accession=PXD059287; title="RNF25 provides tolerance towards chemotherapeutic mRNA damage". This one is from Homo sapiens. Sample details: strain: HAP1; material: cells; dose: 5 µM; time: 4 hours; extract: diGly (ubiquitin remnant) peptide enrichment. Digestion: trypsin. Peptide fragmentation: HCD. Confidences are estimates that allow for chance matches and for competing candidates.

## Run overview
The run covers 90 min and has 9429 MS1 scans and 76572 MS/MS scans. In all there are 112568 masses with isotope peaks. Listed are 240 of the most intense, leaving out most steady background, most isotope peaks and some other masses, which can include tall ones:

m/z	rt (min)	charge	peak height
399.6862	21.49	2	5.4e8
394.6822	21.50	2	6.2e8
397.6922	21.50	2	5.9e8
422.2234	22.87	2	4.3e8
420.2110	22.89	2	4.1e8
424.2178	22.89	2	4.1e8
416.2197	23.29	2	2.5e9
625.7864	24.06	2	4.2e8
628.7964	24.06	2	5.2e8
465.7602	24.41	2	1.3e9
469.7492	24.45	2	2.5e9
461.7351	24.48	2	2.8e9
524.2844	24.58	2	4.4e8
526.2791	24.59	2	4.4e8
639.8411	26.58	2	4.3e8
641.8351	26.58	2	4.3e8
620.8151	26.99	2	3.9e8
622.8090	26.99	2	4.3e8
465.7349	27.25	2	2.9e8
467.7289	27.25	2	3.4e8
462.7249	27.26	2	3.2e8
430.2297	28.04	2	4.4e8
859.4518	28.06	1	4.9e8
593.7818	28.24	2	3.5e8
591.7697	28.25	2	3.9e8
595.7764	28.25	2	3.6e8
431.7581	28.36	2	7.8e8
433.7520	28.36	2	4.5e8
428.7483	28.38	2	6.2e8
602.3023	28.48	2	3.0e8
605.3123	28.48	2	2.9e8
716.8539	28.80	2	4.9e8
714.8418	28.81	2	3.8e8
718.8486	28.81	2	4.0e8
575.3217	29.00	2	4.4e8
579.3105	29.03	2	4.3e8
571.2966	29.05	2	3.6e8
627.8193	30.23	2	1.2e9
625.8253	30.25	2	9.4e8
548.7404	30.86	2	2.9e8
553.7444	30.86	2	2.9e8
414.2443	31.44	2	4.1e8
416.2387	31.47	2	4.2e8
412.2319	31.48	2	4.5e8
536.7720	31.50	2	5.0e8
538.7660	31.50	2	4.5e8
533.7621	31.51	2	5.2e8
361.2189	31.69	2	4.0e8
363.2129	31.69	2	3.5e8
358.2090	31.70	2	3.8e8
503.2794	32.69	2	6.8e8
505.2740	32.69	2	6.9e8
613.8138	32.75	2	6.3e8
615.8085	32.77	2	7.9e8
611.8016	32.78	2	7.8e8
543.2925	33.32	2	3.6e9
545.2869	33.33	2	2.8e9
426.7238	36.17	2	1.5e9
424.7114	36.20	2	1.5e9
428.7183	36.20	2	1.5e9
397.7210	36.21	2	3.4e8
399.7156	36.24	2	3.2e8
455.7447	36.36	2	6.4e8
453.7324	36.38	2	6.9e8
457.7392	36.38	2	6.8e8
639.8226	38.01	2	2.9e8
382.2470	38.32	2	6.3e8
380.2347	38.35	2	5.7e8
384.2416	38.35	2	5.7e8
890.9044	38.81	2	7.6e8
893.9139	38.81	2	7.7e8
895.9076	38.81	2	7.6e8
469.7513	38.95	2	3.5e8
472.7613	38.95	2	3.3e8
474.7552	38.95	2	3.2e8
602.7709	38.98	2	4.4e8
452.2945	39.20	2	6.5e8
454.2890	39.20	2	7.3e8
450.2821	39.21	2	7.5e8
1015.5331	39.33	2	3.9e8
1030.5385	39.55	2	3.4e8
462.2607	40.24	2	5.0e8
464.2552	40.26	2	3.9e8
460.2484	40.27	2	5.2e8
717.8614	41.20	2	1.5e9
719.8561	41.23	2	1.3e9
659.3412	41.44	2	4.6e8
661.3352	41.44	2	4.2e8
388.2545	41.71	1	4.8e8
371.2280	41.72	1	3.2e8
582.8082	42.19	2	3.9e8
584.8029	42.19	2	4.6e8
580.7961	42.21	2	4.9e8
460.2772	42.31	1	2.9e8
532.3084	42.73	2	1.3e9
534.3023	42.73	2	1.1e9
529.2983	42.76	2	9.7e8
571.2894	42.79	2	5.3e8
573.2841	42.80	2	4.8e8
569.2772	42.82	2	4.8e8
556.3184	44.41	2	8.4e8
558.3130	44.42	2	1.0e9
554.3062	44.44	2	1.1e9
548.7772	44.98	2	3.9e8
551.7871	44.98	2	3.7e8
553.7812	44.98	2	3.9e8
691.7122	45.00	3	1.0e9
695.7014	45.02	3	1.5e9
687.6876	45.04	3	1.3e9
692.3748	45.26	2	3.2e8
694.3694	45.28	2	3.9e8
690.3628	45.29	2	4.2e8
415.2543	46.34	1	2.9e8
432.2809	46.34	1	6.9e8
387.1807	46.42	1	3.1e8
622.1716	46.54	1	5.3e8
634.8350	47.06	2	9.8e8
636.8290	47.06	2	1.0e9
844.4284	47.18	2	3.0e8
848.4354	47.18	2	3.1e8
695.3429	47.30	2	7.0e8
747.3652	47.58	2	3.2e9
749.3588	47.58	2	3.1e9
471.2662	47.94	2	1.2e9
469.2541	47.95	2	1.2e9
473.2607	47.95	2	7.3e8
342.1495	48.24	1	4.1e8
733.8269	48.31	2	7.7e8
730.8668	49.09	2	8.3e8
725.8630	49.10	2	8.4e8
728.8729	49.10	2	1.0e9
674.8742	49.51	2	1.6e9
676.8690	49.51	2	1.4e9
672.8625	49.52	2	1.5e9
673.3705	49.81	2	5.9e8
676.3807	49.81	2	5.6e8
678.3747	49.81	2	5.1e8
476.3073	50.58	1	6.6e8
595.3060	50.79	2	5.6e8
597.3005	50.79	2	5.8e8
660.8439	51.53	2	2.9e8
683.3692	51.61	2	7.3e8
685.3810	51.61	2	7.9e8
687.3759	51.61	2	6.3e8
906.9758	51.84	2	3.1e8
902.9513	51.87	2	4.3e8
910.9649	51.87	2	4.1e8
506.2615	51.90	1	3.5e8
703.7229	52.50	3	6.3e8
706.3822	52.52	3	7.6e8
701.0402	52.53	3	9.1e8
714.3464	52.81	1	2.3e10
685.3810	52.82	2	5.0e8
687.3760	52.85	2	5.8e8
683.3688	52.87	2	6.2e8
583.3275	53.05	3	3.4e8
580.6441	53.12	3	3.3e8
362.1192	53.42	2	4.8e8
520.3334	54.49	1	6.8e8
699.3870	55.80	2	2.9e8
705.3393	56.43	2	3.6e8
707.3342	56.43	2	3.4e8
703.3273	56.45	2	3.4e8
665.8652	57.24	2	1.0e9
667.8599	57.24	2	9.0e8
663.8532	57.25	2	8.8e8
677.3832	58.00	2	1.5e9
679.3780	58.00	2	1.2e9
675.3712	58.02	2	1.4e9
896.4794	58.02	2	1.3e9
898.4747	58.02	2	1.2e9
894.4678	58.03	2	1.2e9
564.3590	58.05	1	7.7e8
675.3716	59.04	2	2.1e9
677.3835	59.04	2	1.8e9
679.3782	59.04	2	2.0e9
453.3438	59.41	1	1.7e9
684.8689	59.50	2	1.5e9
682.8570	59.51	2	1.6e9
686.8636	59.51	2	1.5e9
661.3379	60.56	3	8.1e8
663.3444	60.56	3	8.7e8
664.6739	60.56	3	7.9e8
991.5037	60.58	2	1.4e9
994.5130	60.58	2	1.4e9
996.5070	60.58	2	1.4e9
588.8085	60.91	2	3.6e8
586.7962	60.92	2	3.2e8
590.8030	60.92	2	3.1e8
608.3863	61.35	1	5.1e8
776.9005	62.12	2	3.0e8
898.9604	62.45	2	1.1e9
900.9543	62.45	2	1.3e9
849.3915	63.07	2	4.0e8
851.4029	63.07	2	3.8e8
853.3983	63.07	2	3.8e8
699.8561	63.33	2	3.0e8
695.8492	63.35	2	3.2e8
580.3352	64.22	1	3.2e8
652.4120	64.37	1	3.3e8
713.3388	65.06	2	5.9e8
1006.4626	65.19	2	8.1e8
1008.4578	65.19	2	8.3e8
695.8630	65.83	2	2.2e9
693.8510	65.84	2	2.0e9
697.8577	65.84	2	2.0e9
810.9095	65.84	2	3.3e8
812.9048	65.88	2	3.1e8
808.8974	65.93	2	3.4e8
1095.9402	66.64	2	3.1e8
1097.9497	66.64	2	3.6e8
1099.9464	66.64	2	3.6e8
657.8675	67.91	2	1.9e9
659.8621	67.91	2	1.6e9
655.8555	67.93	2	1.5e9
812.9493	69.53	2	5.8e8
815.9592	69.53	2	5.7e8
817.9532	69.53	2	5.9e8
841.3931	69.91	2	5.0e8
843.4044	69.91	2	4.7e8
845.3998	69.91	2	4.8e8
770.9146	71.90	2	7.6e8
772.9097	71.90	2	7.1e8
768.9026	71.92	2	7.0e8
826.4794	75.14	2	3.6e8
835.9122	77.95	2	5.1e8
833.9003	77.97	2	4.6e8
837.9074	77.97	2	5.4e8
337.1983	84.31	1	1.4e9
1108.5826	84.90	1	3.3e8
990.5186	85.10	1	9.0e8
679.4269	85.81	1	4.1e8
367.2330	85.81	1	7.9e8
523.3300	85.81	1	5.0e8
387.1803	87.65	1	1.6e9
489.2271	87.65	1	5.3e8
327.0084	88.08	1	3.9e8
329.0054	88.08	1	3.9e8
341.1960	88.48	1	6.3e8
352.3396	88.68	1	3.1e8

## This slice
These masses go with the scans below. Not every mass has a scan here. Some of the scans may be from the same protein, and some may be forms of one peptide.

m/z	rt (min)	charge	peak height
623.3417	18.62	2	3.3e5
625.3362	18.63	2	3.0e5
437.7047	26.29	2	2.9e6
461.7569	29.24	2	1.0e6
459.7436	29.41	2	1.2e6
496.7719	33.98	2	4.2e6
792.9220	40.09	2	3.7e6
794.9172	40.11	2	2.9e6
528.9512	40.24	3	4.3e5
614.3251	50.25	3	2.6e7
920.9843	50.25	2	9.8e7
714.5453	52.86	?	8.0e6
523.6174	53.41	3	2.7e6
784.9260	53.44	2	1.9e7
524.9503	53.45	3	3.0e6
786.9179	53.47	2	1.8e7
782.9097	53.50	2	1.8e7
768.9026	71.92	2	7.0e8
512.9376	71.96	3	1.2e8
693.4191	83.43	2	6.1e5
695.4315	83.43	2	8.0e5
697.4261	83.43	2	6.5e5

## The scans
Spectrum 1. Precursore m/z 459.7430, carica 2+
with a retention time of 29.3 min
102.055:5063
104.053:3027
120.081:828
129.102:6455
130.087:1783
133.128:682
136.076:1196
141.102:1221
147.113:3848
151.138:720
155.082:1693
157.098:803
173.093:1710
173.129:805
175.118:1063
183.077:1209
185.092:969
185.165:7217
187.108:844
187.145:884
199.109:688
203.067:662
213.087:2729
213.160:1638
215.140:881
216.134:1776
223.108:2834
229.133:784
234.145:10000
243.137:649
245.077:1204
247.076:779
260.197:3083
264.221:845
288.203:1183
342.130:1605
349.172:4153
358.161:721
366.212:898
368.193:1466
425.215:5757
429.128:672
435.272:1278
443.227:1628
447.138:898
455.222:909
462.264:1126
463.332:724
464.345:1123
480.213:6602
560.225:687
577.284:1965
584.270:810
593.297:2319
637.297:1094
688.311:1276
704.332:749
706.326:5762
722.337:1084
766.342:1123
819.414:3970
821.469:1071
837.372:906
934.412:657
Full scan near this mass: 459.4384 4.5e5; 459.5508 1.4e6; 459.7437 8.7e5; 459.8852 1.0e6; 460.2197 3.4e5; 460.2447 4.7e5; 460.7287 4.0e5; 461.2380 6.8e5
First choice: VLEDSDLK - very strong, 99%
Source protein: Endoplasmic reticulum chaperone BiP (HSPA5, P11021)
Peak assignments:
  147.113 y1 +K
  260.197 y2 +L
  577.284 y5 +DSD
  706.326 y6 +E
  819.414 y7 +L
  213.160 b2 +VL
  129.102 y1-H2O
  130.087 y1-NH3
  688.311 y6-H2O
  185.165 a2
  358.161 LED internal
  447.138 EDSD internal
  102.055 Imm-E

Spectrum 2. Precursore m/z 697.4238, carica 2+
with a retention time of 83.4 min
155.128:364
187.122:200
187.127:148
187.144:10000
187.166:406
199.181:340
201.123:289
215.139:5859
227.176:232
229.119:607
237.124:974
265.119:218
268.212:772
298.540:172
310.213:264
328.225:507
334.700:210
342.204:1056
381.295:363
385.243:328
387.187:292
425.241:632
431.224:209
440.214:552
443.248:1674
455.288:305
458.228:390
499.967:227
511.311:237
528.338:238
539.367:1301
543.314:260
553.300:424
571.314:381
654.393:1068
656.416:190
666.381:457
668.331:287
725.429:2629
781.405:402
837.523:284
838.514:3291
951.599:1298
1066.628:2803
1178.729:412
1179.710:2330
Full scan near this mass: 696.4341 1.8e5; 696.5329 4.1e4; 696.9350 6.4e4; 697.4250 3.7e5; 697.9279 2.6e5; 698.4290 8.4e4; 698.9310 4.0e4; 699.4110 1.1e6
First choice: TLLDILADGTILK(+8.01) - very strong, 99%
Source protein: Exonuclease 3'-5' domain-containing protein 2 (EXD2, Q9NVH0)
Peak assignments:
  155.128 y1 +K(+8.01)
  268.212 y2 +L
  381.295 y3 +I
  539.367 y5 +GT
  654.393 y6 +D
  725.429 y7 +A
  838.514 y8 +L
  951.599 y9 +I
  1066.628 y10 +D
  1179.710 y11 +L
  215.139 b2 +TL
  328.225 b3 +L
  443.248 b4 +D
  310.213 b3-H2O
  425.241 b4-H2O
  187.144 a2
  199.181 LL-CO internal
  201.123 LD-CO internal
  227.176 LL internal
  229.119 LD internal
  342.204 LLD internal
  385.243 GTIL internal
  387.187 DGTI internal
  455.288 LLDI internal

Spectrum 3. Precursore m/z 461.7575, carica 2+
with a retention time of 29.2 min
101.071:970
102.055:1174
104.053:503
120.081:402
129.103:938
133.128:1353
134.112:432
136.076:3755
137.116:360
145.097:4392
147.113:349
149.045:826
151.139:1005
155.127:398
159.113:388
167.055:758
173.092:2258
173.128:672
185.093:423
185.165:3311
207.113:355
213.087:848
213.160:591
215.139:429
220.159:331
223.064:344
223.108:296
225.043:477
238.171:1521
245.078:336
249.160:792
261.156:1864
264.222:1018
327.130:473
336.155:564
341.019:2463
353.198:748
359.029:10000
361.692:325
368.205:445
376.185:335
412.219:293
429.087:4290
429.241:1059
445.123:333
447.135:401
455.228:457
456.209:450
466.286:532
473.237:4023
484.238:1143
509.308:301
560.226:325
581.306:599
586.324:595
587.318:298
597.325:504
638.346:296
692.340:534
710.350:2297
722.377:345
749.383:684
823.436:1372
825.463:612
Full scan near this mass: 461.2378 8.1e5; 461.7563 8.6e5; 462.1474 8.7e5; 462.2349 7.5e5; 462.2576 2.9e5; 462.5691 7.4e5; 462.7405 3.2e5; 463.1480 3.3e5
Against scan 1, the neutral mass is about 4.03 Da heavier. The peaks in common include scan 1's b2. Moved by the same mass: scan 1's y1 to 151.139, y2 to 264.222, y5 to 581.306, y6 to 710.350, y7 to 823.436.
First choice: VLEDSDLK(+4.03) - very strong, 99%
Source protein: Endoplasmic reticulum chaperone BiP (HSPA5, P11021)
Peak assignments:
  151.139 y1 +K(+4.03)
  264.222 y2 +L
  466.286 y4 +SD
  581.306 y5 +D
  710.350 y6 +E
  823.436 y7 +L
  412.219 y7 2+
  213.160 b2 +VL
  133.128 y1-H2O
  134.112 y1-NH3
  692.340 y6-H2O
  185.165 a2
  102.055 Imm-E

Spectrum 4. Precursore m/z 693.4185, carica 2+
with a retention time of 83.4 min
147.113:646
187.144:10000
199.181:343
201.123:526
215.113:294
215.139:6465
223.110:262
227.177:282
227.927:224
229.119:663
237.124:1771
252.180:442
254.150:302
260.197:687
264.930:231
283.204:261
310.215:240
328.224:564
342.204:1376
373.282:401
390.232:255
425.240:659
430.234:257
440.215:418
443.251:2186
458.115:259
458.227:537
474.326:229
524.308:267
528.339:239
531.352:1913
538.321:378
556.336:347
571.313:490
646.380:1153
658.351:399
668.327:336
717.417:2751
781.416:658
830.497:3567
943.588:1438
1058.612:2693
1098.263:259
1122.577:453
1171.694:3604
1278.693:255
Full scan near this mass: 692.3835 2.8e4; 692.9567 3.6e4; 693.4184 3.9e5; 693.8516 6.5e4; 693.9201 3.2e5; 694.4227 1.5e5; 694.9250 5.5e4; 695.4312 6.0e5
Against scan 2, this peptide measures about 8.01 Da lighter. Shared peaks include that scan's b2, b3 and b4. Moved by the same mass: that scan's y1 to 147.113, y2 to 260.197, y3 to 373.282, y5 to 531.352, y6 to 646.380.
First choice: TLLDILADGTILK - very strong, 99%
Source protein: Exonuclease 3'-5' domain-containing protein 2 (EXD2, Q9NVH0)
Peak assignments:
  147.113 y1 +K
  260.197 y2 +L
  373.282 y3 +I
  474.326 y4 +T
  531.352 y5 +G
  646.380 y6 +D
  717.417 y7 +A
  830.497 y8 +L
  943.588 y9 +I
  1058.612 y10 +D
  1171.694 y11 +L
  215.139 b2 +TL
  328.224 b3 +L
  443.251 b4 +D
  556.336 b5 +I
  310.215 b3-H2O
  425.240 b4-H2O
  538.321 b5-H2O
  187.144 a2
  528.339 a5
  199.181 LL-CO internal
  201.123 LD-CO internal
  227.177 LL internal
  229.119 LD internal
  342.204 LLD internal

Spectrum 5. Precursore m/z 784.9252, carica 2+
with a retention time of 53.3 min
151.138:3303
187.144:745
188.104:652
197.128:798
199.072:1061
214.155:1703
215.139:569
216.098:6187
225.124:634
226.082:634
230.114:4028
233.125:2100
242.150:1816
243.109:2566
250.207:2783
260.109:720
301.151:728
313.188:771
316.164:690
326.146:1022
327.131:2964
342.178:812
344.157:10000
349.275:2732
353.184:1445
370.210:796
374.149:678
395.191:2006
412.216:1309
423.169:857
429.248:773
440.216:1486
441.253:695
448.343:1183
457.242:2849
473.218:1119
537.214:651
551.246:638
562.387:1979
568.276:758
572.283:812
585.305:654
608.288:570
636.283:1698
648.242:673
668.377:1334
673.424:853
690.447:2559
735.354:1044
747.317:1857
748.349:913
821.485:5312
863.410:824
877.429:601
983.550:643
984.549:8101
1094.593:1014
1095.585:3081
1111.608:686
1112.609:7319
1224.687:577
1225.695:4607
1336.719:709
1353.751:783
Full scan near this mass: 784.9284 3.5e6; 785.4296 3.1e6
First choice: TNQLQYMQNVVVK(+4.03) - very strong, 99%
Source protein: Bromodomain-containing protein 3 (BRD3, Q15059)
Peak assignments:
  151.138 y1 +K(+4.03)
  250.207 y2 +V
  349.275 y3 +V
  448.343 y4 +V
  562.387 y5 +N
  690.447 y6 +Q
  821.485 y7 +M
  984.549 y8 +Y
  1112.609 y9 +Q
  1225.695 y10 +L
  1353.751 y11 +Q
  216.098 b2 +TN
  344.157 b3 +Q
  457.242 b4 +L
  585.305 b5 +Q
  673.424 y6-NH3
  1095.585 y9-NH3
  1336.719 y11-NH3
  199.072 b2-NH3
  326.146 b3-H2O
  327.131 b3-NH3
  440.216 b4-NH3
  568.276 b5-NH3
  188.104 a2
  316.164 a3
  429.248 a4
  214.155 QL-CO internal
  242.150 QL internal
  243.109 NQ internal
  260.109 MQ internal
  313.188 NVV internal
  342.178 QNV internal
  370.210 QLQ internal
  374.149 MQN internal
  423.169 QYM internal
  473.218 MQNV internal
  537.214 YMQN internal

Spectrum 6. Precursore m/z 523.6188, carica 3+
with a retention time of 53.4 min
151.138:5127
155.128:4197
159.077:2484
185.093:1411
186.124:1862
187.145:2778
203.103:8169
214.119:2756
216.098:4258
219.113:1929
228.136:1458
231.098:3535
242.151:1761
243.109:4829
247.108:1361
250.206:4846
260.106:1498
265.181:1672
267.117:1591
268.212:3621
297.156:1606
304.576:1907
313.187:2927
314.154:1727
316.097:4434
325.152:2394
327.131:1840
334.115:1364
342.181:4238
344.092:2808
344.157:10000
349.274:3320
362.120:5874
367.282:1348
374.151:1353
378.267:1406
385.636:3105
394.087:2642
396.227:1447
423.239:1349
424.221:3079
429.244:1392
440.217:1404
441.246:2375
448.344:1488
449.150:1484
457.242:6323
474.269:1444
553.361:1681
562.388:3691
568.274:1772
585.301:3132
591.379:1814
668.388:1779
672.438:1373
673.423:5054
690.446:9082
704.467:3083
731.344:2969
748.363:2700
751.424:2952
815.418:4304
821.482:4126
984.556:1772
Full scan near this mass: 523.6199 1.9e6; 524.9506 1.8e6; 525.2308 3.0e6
The same neutral mass as scan 5, in a different charge state and at about the same time. The peaks in common include scan 5's y1, y2, y3, y4, y5, y6, y7 and y8.
First choice: TNQLQYMQNVVVK(+4.03) - very strong, 99%
Source protein: Bromodomain-containing protein 3 (BRD3, Q15059)
Peak assignments:
  151.138 y1 +K(+4.03)
  250.206 y2 +V
  349.274 y3 +V
  448.344 y4 +V
  562.388 y5 +N
  690.446 y6 +Q
  821.482 y7 +M
  984.556 y8 +Y
  216.098 b2 +TN
  344.157 b3 +Q
  457.242 b4 +L
  585.301 b5 +Q
  748.363 b6 +Y
  673.423 y6-NH3
  327.131 b3-NH3
  440.217 b4-NH3
  568.274 b5-NH3
  731.344 b6-NH3
  429.244 a4
  313.187 NVV internal
  374.151 MQN internal
  441.246 QNVV internal

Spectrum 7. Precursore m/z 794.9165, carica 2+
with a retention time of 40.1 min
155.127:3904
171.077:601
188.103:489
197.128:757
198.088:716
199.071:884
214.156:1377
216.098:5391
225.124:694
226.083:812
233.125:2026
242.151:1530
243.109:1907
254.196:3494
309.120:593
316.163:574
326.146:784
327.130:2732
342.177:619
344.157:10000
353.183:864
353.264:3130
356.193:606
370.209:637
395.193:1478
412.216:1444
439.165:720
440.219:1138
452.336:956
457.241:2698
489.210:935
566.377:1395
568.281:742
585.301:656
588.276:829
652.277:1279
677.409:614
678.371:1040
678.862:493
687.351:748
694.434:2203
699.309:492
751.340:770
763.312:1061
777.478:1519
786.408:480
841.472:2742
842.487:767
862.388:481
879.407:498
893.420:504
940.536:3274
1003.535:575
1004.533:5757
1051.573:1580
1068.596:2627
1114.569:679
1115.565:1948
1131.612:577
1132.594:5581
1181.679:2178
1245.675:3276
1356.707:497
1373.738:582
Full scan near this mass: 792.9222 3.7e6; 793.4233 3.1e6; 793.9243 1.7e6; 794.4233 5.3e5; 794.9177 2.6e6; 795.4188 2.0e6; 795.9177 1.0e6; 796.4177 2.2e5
Against scan 5, the neutral mass is about 19.98 Da heavier. The peaks in common include scan 5's b2, b3, b4 and b5. Moved by the same mass: that scan's y7 to 841.472, y8 to 1004.533, y9 to 1132.594, y10 to 1245.675, y11 to 1373.738.
First choice: TNQLQYM(+15.99)QNVVVK(+8.01) - very strong, 99%
Source protein: Bromodomain-containing protein 3 (BRD3, Q15059)
Peak assignments:
  155.127 y1 +K(+8.01)
  254.196 y2 +V
  353.264 y3 +V
  452.336 y4 +V
  566.377 y5 +N
  694.434 y6 +Q
  841.472 y7 +M(+15.99)
  1004.533 y8 +Y
  1132.594 y9 +Q
  1245.675 y10 +L
  1373.738 y11 +Q
  216.098 b2 +TN
  344.157 b3 +Q
  457.241 b4 +L
  585.301 b5 +Q
  677.409 y6-NH3
  940.536 y8-CH4SO
  1068.596 y9-CH4SO
  1115.565 y9-NH3
  1181.679 y10-CH4SO
  1356.707 y11-NH3
  678.862 y11-NH3 2+
  198.088 b2-H2O
  199.071 b2-NH3
  326.146 b3-H2O
  327.130 b3-NH3
  440.219 b4-NH3
  188.103 a2
  316.163 a3
  786.408 prec-NH3 2+
  214.156 QL-CO internal
  242.151 QL internal
  243.109 NQ internal
  342.177 QNV internal
  356.193 NQL internal
  370.209 QLQ internal
  439.165 QYM(+15.99) internal
  489.210 M(+15.99)QNV internal

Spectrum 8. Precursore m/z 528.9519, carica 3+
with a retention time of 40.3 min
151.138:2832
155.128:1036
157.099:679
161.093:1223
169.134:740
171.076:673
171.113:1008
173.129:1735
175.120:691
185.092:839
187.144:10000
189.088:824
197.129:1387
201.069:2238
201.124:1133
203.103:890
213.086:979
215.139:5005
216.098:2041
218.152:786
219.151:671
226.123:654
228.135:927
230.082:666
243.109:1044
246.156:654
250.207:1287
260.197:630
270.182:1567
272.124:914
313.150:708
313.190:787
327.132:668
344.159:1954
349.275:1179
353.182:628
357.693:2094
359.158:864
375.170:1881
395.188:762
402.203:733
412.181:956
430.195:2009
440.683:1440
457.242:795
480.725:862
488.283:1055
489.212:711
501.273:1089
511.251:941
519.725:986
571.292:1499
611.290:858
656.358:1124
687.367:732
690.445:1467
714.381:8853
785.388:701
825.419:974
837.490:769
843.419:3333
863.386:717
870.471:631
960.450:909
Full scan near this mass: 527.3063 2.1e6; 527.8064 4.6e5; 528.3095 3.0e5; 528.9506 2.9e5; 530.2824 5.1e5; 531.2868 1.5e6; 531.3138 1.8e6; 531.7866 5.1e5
Relative to scan 5, the neutral mass is about 16.00 Da heavier. Shared peaks include that scan's b2, b3, b4, y1, y2, y3 and y6. Shifted by that mass: that scan's y7 to 837.490.
First choice: TNQLQYM(+15.99)QNVVVK(+4.03) - strong, 90%
Source protein: Bromodomain-containing protein 3 (BRD3, Q15059)
Peak assignments:
  151.138 y1 +K(+4.03)
  250.207 y2 +V
  349.275 y3 +V
  690.445 y6 +QNV
  837.490 y7 +M(+15.99)
  216.098 b2 +TN
  344.159 b3 +Q
  457.242 b4 +L
  327.132 b3-NH3

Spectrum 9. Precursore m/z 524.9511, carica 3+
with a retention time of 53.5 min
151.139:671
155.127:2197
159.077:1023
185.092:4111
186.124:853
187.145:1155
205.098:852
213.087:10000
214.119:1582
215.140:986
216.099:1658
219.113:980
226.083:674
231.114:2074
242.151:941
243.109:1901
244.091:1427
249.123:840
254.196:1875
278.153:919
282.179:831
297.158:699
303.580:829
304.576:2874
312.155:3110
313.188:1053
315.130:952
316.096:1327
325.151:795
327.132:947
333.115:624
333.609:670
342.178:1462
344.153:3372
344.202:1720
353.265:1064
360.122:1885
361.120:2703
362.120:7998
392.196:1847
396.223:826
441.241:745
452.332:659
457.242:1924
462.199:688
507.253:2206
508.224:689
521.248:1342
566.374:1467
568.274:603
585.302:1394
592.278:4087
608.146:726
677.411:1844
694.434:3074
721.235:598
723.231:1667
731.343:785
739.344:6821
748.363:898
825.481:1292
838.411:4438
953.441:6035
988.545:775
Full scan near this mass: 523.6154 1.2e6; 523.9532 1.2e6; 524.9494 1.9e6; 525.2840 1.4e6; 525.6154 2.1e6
Against scan 7, this peptide measures about 15.99 Da lighter. The peaks in common include that scan's b4, b5, y1, y2, y3, y4, y5 and y6. Shifted by that mass: scan 7's y7 to 825.481, y8 to 988.545.
First choice: TNQLQYMQNVVVK(+8.01) - very strong, 99%
Source protein: Bromodomain-containing protein 3 (BRD3, Q15059)
Peak assignments:
  155.127 y1 +K(+8.01)
  254.196 y2 +V
  353.265 y3 +V
  452.332 y4 +V
  566.374 y5 +N
  694.434 y6 +Q
  825.481 y7 +M
  988.545 y8 +Y
  216.099 b2 +TN
  344.153 b3 +Q
  457.242 b4 +L
  585.302 b5 +Q
  748.363 b6 +Y
  677.411 y6-NH3
  327.132 b3-NH3
  568.274 b5-NH3
  731.343 b6-NH3
  313.188 NVV internal
  342.178 QNV internal

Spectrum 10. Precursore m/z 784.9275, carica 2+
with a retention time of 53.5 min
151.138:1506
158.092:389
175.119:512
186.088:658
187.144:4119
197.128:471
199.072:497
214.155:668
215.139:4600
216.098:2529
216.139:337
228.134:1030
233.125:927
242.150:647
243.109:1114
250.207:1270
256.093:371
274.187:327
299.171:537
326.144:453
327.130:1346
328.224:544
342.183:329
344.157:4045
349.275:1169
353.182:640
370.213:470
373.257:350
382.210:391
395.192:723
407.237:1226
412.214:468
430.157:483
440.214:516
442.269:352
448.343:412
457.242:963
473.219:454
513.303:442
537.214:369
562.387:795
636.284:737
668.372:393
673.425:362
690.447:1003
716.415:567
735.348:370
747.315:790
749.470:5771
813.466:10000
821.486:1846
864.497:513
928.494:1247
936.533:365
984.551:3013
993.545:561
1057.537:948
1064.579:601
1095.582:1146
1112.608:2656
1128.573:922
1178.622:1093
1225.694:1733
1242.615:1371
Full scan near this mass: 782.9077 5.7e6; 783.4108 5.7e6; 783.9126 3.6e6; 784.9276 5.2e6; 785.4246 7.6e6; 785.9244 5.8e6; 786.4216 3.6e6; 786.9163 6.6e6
Same precursor as scan 5 and at about the same time. The peaks in common include that scan's y3, y4, y5, y6, y7, y8, y9 and y10.
First choice: TNQLQYMQNVVVK(+4.03) - very strong, 99%
Source protein: Bromodomain-containing protein 3 (BRD3, Q15059)
Peak assignments:
  151.138 y1 +K(+4.03)
  250.207 y2 +V
  349.275 y3 +V
  448.343 y4 +V
  562.387 y5 +N
  690.447 y6 +Q
  821.486 y7 +M
  984.551 y8 +Y
  1112.608 y9 +Q
  1225.694 y10 +L
  216.098 b2 +TN
  344.157 b3 +Q
  457.242 b4 +L
  673.425 y6-NH3
  1095.582 y9-NH3
  199.072 b2-NH3
  326.144 b3-H2O
  327.130 b3-NH3
  440.214 b4-NH3
  473.219 MQNV internal
  537.214 YMQN internal

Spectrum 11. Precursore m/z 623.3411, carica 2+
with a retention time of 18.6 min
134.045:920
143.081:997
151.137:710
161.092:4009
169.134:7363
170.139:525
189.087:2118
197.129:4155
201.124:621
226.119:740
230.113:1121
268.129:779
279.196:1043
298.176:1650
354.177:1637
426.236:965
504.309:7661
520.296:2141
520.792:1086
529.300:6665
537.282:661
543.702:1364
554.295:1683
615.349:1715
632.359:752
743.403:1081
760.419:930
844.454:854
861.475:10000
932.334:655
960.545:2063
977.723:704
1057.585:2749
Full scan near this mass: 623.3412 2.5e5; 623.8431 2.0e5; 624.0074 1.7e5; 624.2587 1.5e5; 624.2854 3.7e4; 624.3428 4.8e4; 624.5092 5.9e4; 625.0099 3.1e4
First choice: TSPVTQQPQQK(+4.03) - very strong, 99%
Source protein: Exonuclease 3'-5' domain-containing protein 2 (EXD2, Q9NVH0)
Peak assignments:
  151.137 y1 +K(+4.03)
  279.196 y2 +Q
  504.309 y4 +PQ
  632.359 y5 +Q
  760.419 y6 +Q
  861.475 y7 +T
  960.545 y8 +V
  1057.585 y9 +P
  529.300 y9 2+
  189.087 b2 +TS
  615.349 y5-NH3
  743.403 y6-NH3
  844.454 y7-NH3
  520.296 y9-H2O 2+
  520.792 y9-NH3 2+
  268.129 b3-H2O
  161.092 a2
  169.134 PV-CO internal
  197.129 PV internal
  201.124 VT internal
  226.119 QP internal
  230.113 TQ internal
  298.176 PVT internal
  354.177 QQP internal
  426.236 PVTQ internal
  554.295 PVTQQ internal
  170.139 PV-CO internal isotope

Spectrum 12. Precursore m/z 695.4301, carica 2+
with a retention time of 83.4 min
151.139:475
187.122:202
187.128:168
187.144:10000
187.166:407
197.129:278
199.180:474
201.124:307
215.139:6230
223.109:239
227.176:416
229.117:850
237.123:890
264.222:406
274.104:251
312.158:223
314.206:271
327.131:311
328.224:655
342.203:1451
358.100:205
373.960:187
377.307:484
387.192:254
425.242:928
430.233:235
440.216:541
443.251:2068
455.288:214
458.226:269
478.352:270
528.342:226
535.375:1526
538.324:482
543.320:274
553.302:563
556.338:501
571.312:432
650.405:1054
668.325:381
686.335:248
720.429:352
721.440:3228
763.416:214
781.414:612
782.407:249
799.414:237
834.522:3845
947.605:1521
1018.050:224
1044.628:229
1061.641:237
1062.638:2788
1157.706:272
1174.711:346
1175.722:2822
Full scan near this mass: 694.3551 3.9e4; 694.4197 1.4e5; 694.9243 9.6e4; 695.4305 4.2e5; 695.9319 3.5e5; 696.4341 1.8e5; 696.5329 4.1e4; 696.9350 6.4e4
Relative to scan 4, the neutral mass is about 4.02 Da heavier. Shared peaks include that scan's b2, b3, b4 and b5. Shifted by that mass: scan 4's y1 to 151.139, y2 to 264.222, y3 to 377.307, y4 to 478.352, y5 to 535.375.
First choice: TLLDILADGTILK(+4.03) - very strong, 99%
Source protein: Exonuclease 3'-5' domain-containing protein 2 (EXD2, Q9NVH0)
Peak assignments:
  151.139 y1 +K(+4.03)
  264.222 y2 +L
  377.307 y3 +I
  478.352 y4 +T
  535.375 y5 +G
  650.405 y6 +D
  721.440 y7 +A
  834.522 y8 +L
  947.605 y9 +I
  1062.638 y10 +D
  1175.722 y11 +L
  215.139 b2 +TL
  328.224 b3 +L
  443.251 b4 +D
  556.338 b5 +I
  1044.628 y10-H2O
  1157.706 y11-H2O
  197.129 b2-H2O
  425.242 b4-H2O
  538.324 b5-H2O
  187.144 a2
  528.342 a5
  199.180 LL-CO internal
  201.124 LD-CO internal
  227.176 LL internal
  229.117 LD internal
  274.104 DGT internal
  342.203 LLD internal
  455.288 LLDI internal

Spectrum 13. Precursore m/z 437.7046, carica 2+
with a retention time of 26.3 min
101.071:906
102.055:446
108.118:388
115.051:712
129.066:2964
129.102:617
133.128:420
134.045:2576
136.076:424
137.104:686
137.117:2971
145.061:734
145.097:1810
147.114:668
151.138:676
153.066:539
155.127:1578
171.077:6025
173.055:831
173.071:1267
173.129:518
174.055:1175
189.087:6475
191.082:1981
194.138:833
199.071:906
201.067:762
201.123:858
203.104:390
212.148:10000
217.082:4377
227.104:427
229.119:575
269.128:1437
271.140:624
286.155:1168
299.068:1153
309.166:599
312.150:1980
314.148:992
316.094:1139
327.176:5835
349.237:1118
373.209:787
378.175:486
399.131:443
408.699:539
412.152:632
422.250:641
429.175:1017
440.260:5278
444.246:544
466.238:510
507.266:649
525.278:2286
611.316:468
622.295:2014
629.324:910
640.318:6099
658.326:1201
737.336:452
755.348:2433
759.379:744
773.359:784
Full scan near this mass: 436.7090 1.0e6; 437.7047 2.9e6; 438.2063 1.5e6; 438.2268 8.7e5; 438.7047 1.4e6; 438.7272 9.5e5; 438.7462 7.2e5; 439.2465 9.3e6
First choice: DTMQM(+15.99)TK(+4.03) - moderate, 70%; DTM(+15.99)QMTK(+4.03) - very weak, 15%
Localization is not certain.
Source protein: LINE-1 type transposase domain-containing protein 1 (L1TD1, Q5T7N2)
Peak assignments for the leading candidate:
  151.138 y1 +K(+4.03)
  658.326 y5
  759.379 y6 +T
  217.082 b2 +DT
  133.128 y1-H2O
  640.318 y5-H2O
  199.071 b2-H2O
  189.087 a2
  101.071 Imm-Q

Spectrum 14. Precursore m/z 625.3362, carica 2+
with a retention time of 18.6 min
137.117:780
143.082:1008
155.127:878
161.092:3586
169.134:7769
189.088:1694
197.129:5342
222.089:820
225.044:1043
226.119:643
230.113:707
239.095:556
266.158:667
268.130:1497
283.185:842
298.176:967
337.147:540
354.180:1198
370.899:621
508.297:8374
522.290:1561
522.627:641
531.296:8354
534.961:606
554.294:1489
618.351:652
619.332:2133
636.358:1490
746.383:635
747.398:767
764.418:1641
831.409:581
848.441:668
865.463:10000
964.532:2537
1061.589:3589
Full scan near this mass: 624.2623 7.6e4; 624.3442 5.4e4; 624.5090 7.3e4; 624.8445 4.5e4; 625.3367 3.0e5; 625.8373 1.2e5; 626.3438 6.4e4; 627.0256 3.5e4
Relative to scan 11, the neutral mass is about 3.99 Da heavier. Recurring here: that scan's b2. Shifted by that mass: that scan's y1 to 155.127, y2 to 283.185, y4 to 508.297, y5 to 636.358, y6 to 764.418.
First choice: TSPVTQQPQQK(+8.01) - very strong, 99%
Source protein: Exonuclease 3'-5' domain-containing protein 2 (EXD2, Q9NVH0)
Peak assignments:
  155.127 y1 +K(+8.01)
  283.185 y2 +Q
  508.297 y4 +PQ
  636.358 y5 +Q
  764.418 y6 +Q
  865.463 y7 +T
  964.532 y8 +V
  1061.589 y9 +P
  531.296 y9 2+
  189.088 b2 +TS
  137.117 y1-H2O
  266.158 y2-NH3
  619.332 y5-NH3
  747.398 y6-NH3
  848.441 y7-NH3
  522.290 y9-H2O 2+
  268.130 b3-H2O
  161.092 a2
  169.134 PV-CO internal
  197.129 PV internal
  226.119 QP internal
  230.113 TQ internal
  298.176 PVT internal
  354.180 QQP internal
  554.294 PVTQQ internal

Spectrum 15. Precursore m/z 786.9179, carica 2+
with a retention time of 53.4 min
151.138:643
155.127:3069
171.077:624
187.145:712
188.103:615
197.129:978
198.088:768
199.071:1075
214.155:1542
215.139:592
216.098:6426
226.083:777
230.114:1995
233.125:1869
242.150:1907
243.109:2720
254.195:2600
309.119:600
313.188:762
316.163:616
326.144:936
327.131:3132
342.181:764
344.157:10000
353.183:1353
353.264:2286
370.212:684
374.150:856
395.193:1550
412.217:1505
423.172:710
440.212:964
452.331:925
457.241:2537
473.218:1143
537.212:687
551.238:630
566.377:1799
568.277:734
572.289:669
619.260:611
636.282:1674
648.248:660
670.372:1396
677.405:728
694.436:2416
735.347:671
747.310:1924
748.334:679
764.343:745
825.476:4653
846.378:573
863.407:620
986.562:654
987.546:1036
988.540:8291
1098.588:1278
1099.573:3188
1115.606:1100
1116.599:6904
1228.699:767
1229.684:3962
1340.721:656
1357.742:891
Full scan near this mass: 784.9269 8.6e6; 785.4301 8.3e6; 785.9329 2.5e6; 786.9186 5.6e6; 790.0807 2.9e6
Same neutral mass as scan 9, at another charge and at about the same time. Recurring here: scan 9's y1, y2, y3, y4, y5, y6, y7 and y8.
First choice: TNQLQYMQNVVVK(+8.01) - very strong, 99%
Source protein: Bromodomain-containing protein 3 (BRD3, Q15059)
Peak assignments:
  155.127 y1 +K(+8.01)
  254.195 y2 +V
  353.264 y3 +V
  452.331 y4 +V
  566.377 y5 +N
  694.436 y6 +Q
  825.476 y7 +M
  988.540 y8 +Y
  1116.599 y9 +Q
  1229.684 y10 +L
  1357.742 y11 +Q
  216.098 b2 +TN
  344.157 b3 +Q
  457.241 b4 +L
  677.405 y6-NH3
  1099.573 y9-NH3
  1340.721 y11-NH3
  198.088 b2-H2O
  199.071 b2-NH3
  326.144 b3-H2O
  327.131 b3-NH3
  440.212 b4-NH3
  568.277 b5-NH3
  188.103 a2
  316.163 a3
  214.155 QL-CO internal
  242.150 QL internal
  243.109 NQ internal
  313.188 NVV internal
  342.181 QNV internal
  370.212 QLQ internal
  374.150 MQN internal
  423.172 QYM internal
  473.218 MQNV internal
  537.212 YMQN internal

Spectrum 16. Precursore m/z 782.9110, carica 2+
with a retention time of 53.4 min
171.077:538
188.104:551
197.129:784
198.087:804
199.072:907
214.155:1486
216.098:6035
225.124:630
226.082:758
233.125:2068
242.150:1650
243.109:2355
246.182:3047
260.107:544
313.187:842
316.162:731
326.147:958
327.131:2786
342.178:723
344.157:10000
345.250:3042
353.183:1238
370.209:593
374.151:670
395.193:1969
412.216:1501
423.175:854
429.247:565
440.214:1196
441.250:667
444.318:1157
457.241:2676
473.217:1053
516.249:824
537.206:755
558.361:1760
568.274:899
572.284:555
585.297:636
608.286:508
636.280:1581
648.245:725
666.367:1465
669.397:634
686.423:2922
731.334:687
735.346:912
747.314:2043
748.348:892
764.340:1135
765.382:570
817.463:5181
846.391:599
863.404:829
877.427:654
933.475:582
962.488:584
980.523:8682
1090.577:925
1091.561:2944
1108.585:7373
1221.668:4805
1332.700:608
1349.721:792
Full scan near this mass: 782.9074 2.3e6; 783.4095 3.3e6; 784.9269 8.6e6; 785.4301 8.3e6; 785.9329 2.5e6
Compared with scan 6, the neutral mass is about 4.03 Da lighter. Recurring here: scan 6's b2, b3, b4 and b5. Shifted by that mass: that scan's y2 to 246.182, y3 to 345.250, y4 to 444.318, y5 to 558.361, y6 to 686.423.
First choice: TNQLQYMQNVVVK - very strong, 99%
Source protein: Bromodomain-containing protein 3 (BRD3, Q15059)
Peak assignments:
  246.182 y2 +VK
  345.250 y3 +V
  444.318 y4 +V
  558.361 y5 +N
  686.423 y6 +Q
  817.463 y7 +M
  980.523 y8 +Y
  1108.585 y9 +Q
  1221.668 y10 +L
  1349.721 y11 +Q
  216.098 b2 +TN
  344.157 b3 +Q
  457.241 b4 +L
  585.297 b5 +Q
  669.397 y6-NH3
  1091.561 y9-NH3
  1332.700 y11-NH3
  198.087 b2-H2O
  199.072 b2-NH3
  326.147 b3-H2O
  327.131 b3-NH3
  440.214 b4-NH3
  568.274 b5-NH3
  731.334 b6-NH3
  188.104 a2
  316.162 a3
  429.247 a4
  214.155 QL-CO internal
  242.150 QL internal
  243.109 NQ internal
  260.107 MQ internal
  313.187 NVV internal
  342.178 QNV internal
  370.209 QLQ internal
  374.151 MQN internal
  473.217 MQNV internal

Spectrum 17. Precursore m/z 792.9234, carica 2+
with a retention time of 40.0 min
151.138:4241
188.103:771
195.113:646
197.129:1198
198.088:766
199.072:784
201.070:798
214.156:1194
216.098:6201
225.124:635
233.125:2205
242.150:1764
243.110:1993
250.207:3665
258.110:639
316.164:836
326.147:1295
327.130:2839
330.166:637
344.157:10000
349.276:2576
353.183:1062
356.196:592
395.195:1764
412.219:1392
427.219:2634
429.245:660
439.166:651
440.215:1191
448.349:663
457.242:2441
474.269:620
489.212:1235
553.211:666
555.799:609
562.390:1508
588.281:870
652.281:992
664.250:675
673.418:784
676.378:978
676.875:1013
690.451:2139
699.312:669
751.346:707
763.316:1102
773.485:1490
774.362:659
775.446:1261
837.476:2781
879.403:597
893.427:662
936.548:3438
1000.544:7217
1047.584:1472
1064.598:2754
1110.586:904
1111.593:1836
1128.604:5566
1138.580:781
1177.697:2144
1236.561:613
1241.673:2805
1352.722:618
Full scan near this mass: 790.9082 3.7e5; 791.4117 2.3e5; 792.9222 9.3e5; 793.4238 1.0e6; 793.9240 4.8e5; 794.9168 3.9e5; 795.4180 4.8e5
Same neutral mass as scan 8, at another charge and at about the same time. Shared peaks include that scan's b2, b3, b4, y1, y2, y3, y6 and y7.
First choice: TNQLQYM(+15.99)QNVVVK(+4.03) - very strong, 99%
Source protein: Bromodomain-containing protein 3 (BRD3, Q15059)
Peak assignments:
  151.138 y1 +K(+4.03)
  250.207 y2 +V
  349.276 y3 +V
  448.349 y4 +V
  562.390 y5 +N
  690.451 y6 +Q
  837.476 y7 +M(+15.99)
  1000.544 y8 +Y
  1128.604 y9 +Q
  216.098 b2 +TN
  344.157 b3 +Q
  457.242 b4 +L
  1236.561 b10
  673.418 y6-NH3
  773.485 y7-CH4SO
  936.548 y8-CH4SO
  1177.697 y10-CH4SO
  1352.722 y11-NH3
  198.088 b2-H2O
  199.072 b2-NH3
  326.147 b3-H2O
  327.130 b3-NH3
  440.215 b4-NH3
  188.103 a2
  316.164 a3
  429.245 a4
  214.156 QL-CO internal
  242.150 QL internal
  243.110 NQ internal
  356.196 NQL internal
  439.166 QYM(+15.99) internal
  489.212 M(+15.99)QNV internal
  553.211 YM(+15.99)QN internal

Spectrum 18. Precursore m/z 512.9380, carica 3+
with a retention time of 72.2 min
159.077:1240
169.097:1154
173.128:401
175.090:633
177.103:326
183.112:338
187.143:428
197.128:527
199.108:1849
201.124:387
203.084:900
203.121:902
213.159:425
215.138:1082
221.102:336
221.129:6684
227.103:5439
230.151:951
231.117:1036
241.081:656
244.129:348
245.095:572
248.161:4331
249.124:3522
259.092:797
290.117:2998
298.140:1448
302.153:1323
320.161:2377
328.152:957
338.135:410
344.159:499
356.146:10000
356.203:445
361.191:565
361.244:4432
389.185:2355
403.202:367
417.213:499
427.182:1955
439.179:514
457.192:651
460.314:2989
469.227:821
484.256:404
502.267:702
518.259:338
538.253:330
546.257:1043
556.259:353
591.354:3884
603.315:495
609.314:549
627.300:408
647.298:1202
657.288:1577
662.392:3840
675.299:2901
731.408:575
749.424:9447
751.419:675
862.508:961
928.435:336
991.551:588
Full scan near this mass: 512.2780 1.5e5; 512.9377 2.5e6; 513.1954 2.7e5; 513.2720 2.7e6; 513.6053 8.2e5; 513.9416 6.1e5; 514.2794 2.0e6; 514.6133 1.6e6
First choice: TFAPEEISAMVLTK - very strong, 99%
Source protein: Endoplasmic reticulum chaperone BiP (HSPA5, P11021)
Peak assignments:
  248.161 y2 +TK
  361.244 y3 +L
  460.314 y4 +V
  591.354 y5 +M
  662.392 y6 +A
  749.424 y7 +S
  862.508 y8 +I
  991.551 y9 +E
  249.124 b2 +TF
  320.161 b3 +A
  417.213 b4 +P
  546.257 b5 +E
  675.299 b6 +E
  230.151 y2-H2O
  731.408 y7-H2O
  302.153 b3-H2O
  657.288 b6-H2O
  928.435 b9-H2O
  221.129 a2
  518.259 a5
  159.077 SA internal
  169.097 AP internal
  173.128 IS-CO internal
  175.090 AM-CO internal
  183.112 IS-H2O internal
  187.143 LT-CO internal
  197.128 LT-H2O internal
  199.108 PE-CO internal
  201.124 IS internal
  203.084 AM internal
  203.121 MV-CO internal
  213.159 VL internal
  215.138 LT internal
  227.103 PE internal
  231.117 MV internal
  241.081 EE-H2O internal
  259.092 EE internal
  290.117 SAM internal
  298.140 APE internal
  338.135 PEE-H2O internal
  356.146 PEE internal
  389.185 SAMV internal
  403.202 ISAM internal
  427.182 APEE internal
  469.227 PEEI internal
  556.259 PEEIS internal
  627.300 PEEISA internal

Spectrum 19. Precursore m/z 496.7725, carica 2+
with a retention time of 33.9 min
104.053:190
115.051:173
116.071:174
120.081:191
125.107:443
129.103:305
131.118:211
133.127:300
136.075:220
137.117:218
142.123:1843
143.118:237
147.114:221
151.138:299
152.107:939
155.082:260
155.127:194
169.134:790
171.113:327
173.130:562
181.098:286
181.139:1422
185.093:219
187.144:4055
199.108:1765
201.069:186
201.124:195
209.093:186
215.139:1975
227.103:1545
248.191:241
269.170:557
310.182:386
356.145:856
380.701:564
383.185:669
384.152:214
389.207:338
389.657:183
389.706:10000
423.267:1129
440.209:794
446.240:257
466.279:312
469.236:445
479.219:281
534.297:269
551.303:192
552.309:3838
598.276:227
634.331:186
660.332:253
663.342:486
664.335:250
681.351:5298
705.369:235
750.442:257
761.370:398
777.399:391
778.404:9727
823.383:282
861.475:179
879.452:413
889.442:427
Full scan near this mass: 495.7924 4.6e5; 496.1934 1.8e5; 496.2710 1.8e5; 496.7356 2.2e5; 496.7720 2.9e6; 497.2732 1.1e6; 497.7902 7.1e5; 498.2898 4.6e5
First choice: LTPEEIER(+6.02) - strong, 95%
Source protein: Endoplasmic reticulum chaperone BiP (HSPA5, P11021) (or a close relative)
Peak assignments:
  181.139 y1 +R(+6.02)
  310.182 y2 +E
  423.267 y3 +I
  552.309 y4 +E
  681.351 y5 +E
  778.404 y6 +P
  389.706 y6 2+
  879.452 y7 +T
  215.139 b2 +LT
  534.297 y4-H2O
  663.342 y5-H2O
  761.370 y6-NH3
  380.701 y6-H2O 2+
  187.144 a2
  171.113 TP-CO internal
  181.098 TP-H2O internal
  199.108 TP internal
  209.093 PE-H2O internal
  227.103 PE internal
  356.145 PEE internal
  598.276 PEEIE internal

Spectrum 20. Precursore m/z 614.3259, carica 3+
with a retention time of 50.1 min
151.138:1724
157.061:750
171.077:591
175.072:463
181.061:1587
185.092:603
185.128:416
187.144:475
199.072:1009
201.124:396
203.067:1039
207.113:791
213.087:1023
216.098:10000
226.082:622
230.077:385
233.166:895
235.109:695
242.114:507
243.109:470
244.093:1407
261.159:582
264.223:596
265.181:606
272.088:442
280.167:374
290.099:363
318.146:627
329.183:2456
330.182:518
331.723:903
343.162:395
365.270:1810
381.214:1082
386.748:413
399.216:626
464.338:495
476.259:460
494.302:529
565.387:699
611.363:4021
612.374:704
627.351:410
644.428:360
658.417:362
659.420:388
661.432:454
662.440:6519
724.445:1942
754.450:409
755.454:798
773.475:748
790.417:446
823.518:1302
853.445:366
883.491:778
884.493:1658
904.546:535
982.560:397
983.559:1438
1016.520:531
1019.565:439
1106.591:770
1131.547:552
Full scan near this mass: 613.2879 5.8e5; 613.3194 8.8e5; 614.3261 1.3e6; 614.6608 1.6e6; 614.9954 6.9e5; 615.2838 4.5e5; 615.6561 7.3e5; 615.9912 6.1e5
First choice: SQIFSTASDNQPTVTIK(+4.03) - very strong, 99%
Source protein: Endoplasmic reticulum chaperone BiP (HSPA5, P11021)
Peak assignments:
  151.138 y1 +K(+4.03)
  264.223 y2 +I
  365.270 y3 +T
  464.338 y4 +V
  565.387 y5 +T
  662.440 y6 +P
  331.723 y6 2+
  904.546 y8 +NQ
  1019.565 y9 +D
  1106.591 y10 +S
  216.098 b2 +SQ
  329.183 b3 +I
  644.428 y6-H2O
  773.475 y7-NH3
  386.748 y7-H2O 2+
  199.072 b2-NH3
  175.072 SD-CO internal
  201.124 TV internal
  203.067 SD internal
  207.113 FS-CO internal
  230.077 DN internal
  233.166 IF-CO internal
  235.109 FS internal
  243.109 NQ internal
  261.159 IF internal

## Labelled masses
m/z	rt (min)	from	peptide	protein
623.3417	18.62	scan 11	TSPVTQQPQQK(+4.03)	EXD2
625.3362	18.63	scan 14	TSPVTQQPQQK(+8.01)	EXD2
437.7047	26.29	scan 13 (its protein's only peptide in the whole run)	DTMQM(+15.99)TK(+4.03) (site uncertain)	L1TD1 (rests on one peptide)
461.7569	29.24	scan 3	VLEDSDLK(+4.03)	HSPA5
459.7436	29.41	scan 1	VLEDSDLK	HSPA5
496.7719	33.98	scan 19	LTPEEIER(+6.02)	HSPA5 (or a close relative)
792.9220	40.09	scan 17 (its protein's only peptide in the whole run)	TNQLQYM(+15.99)QNVVVK(+4.03)	BRD3 (rests on one peptide)
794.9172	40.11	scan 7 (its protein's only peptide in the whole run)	TNQLQYM(+15.99)QNVVVK(+8.01)	BRD3 (rests on one peptide)
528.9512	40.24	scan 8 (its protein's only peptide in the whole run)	TNQLQYM(+15.99)QNVVVK(+4.03)	BRD3 (rests on one peptide)
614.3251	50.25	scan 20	SQIFSTASDNQPTVTIK(+4.03)	HSPA5
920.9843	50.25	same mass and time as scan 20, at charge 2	SQIFSTASDNQPTVTIK(+4.03)	HSPA5
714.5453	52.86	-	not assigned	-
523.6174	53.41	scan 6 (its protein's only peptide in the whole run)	TNQLQYMQNVVVK(+4.03)	BRD3 (rests on one peptide)
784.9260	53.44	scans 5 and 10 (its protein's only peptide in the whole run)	TNQLQYMQNVVVK(+4.03)	BRD3 (rests on one peptide)
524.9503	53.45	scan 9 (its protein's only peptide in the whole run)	TNQLQYMQNVVVK(+8.01)	BRD3 (rests on one peptide)
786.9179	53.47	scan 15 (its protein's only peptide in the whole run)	TNQLQYMQNVVVK(+8.01)	BRD3 (rests on one peptide)
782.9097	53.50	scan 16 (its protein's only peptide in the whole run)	TNQLQYMQNVVVK	BRD3 (rests on one peptide)
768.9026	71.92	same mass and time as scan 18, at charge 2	TFAPEEISAMVLTK	HSPA5
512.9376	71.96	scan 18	TFAPEEISAMVLTK	HSPA5
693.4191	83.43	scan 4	TLLDILADGTILK	EXD2
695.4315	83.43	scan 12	TLLDILADGTILK(+4.03)	EXD2
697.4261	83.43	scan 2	TLLDILADGTILK(+8.01)	EXD2

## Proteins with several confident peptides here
- Scans 1, 3, 18, 19 and 20: 4 peptides of Endoplasmic reticulum chaperone BiP (HSPA5, P11021). These scans cover residues 139-152, 345-352, 448-464 and 533-540 of its 654 residues. 1 of the peptides could also come from a close relative.
- Scans 2, 4, 11, 12 and 14: 2 peptides of Exonuclease 3'-5' domain-containing protein 2 (EXD2, Q9NVH0). These scans cover residues 36-46 and 151-163 of its 621 residues.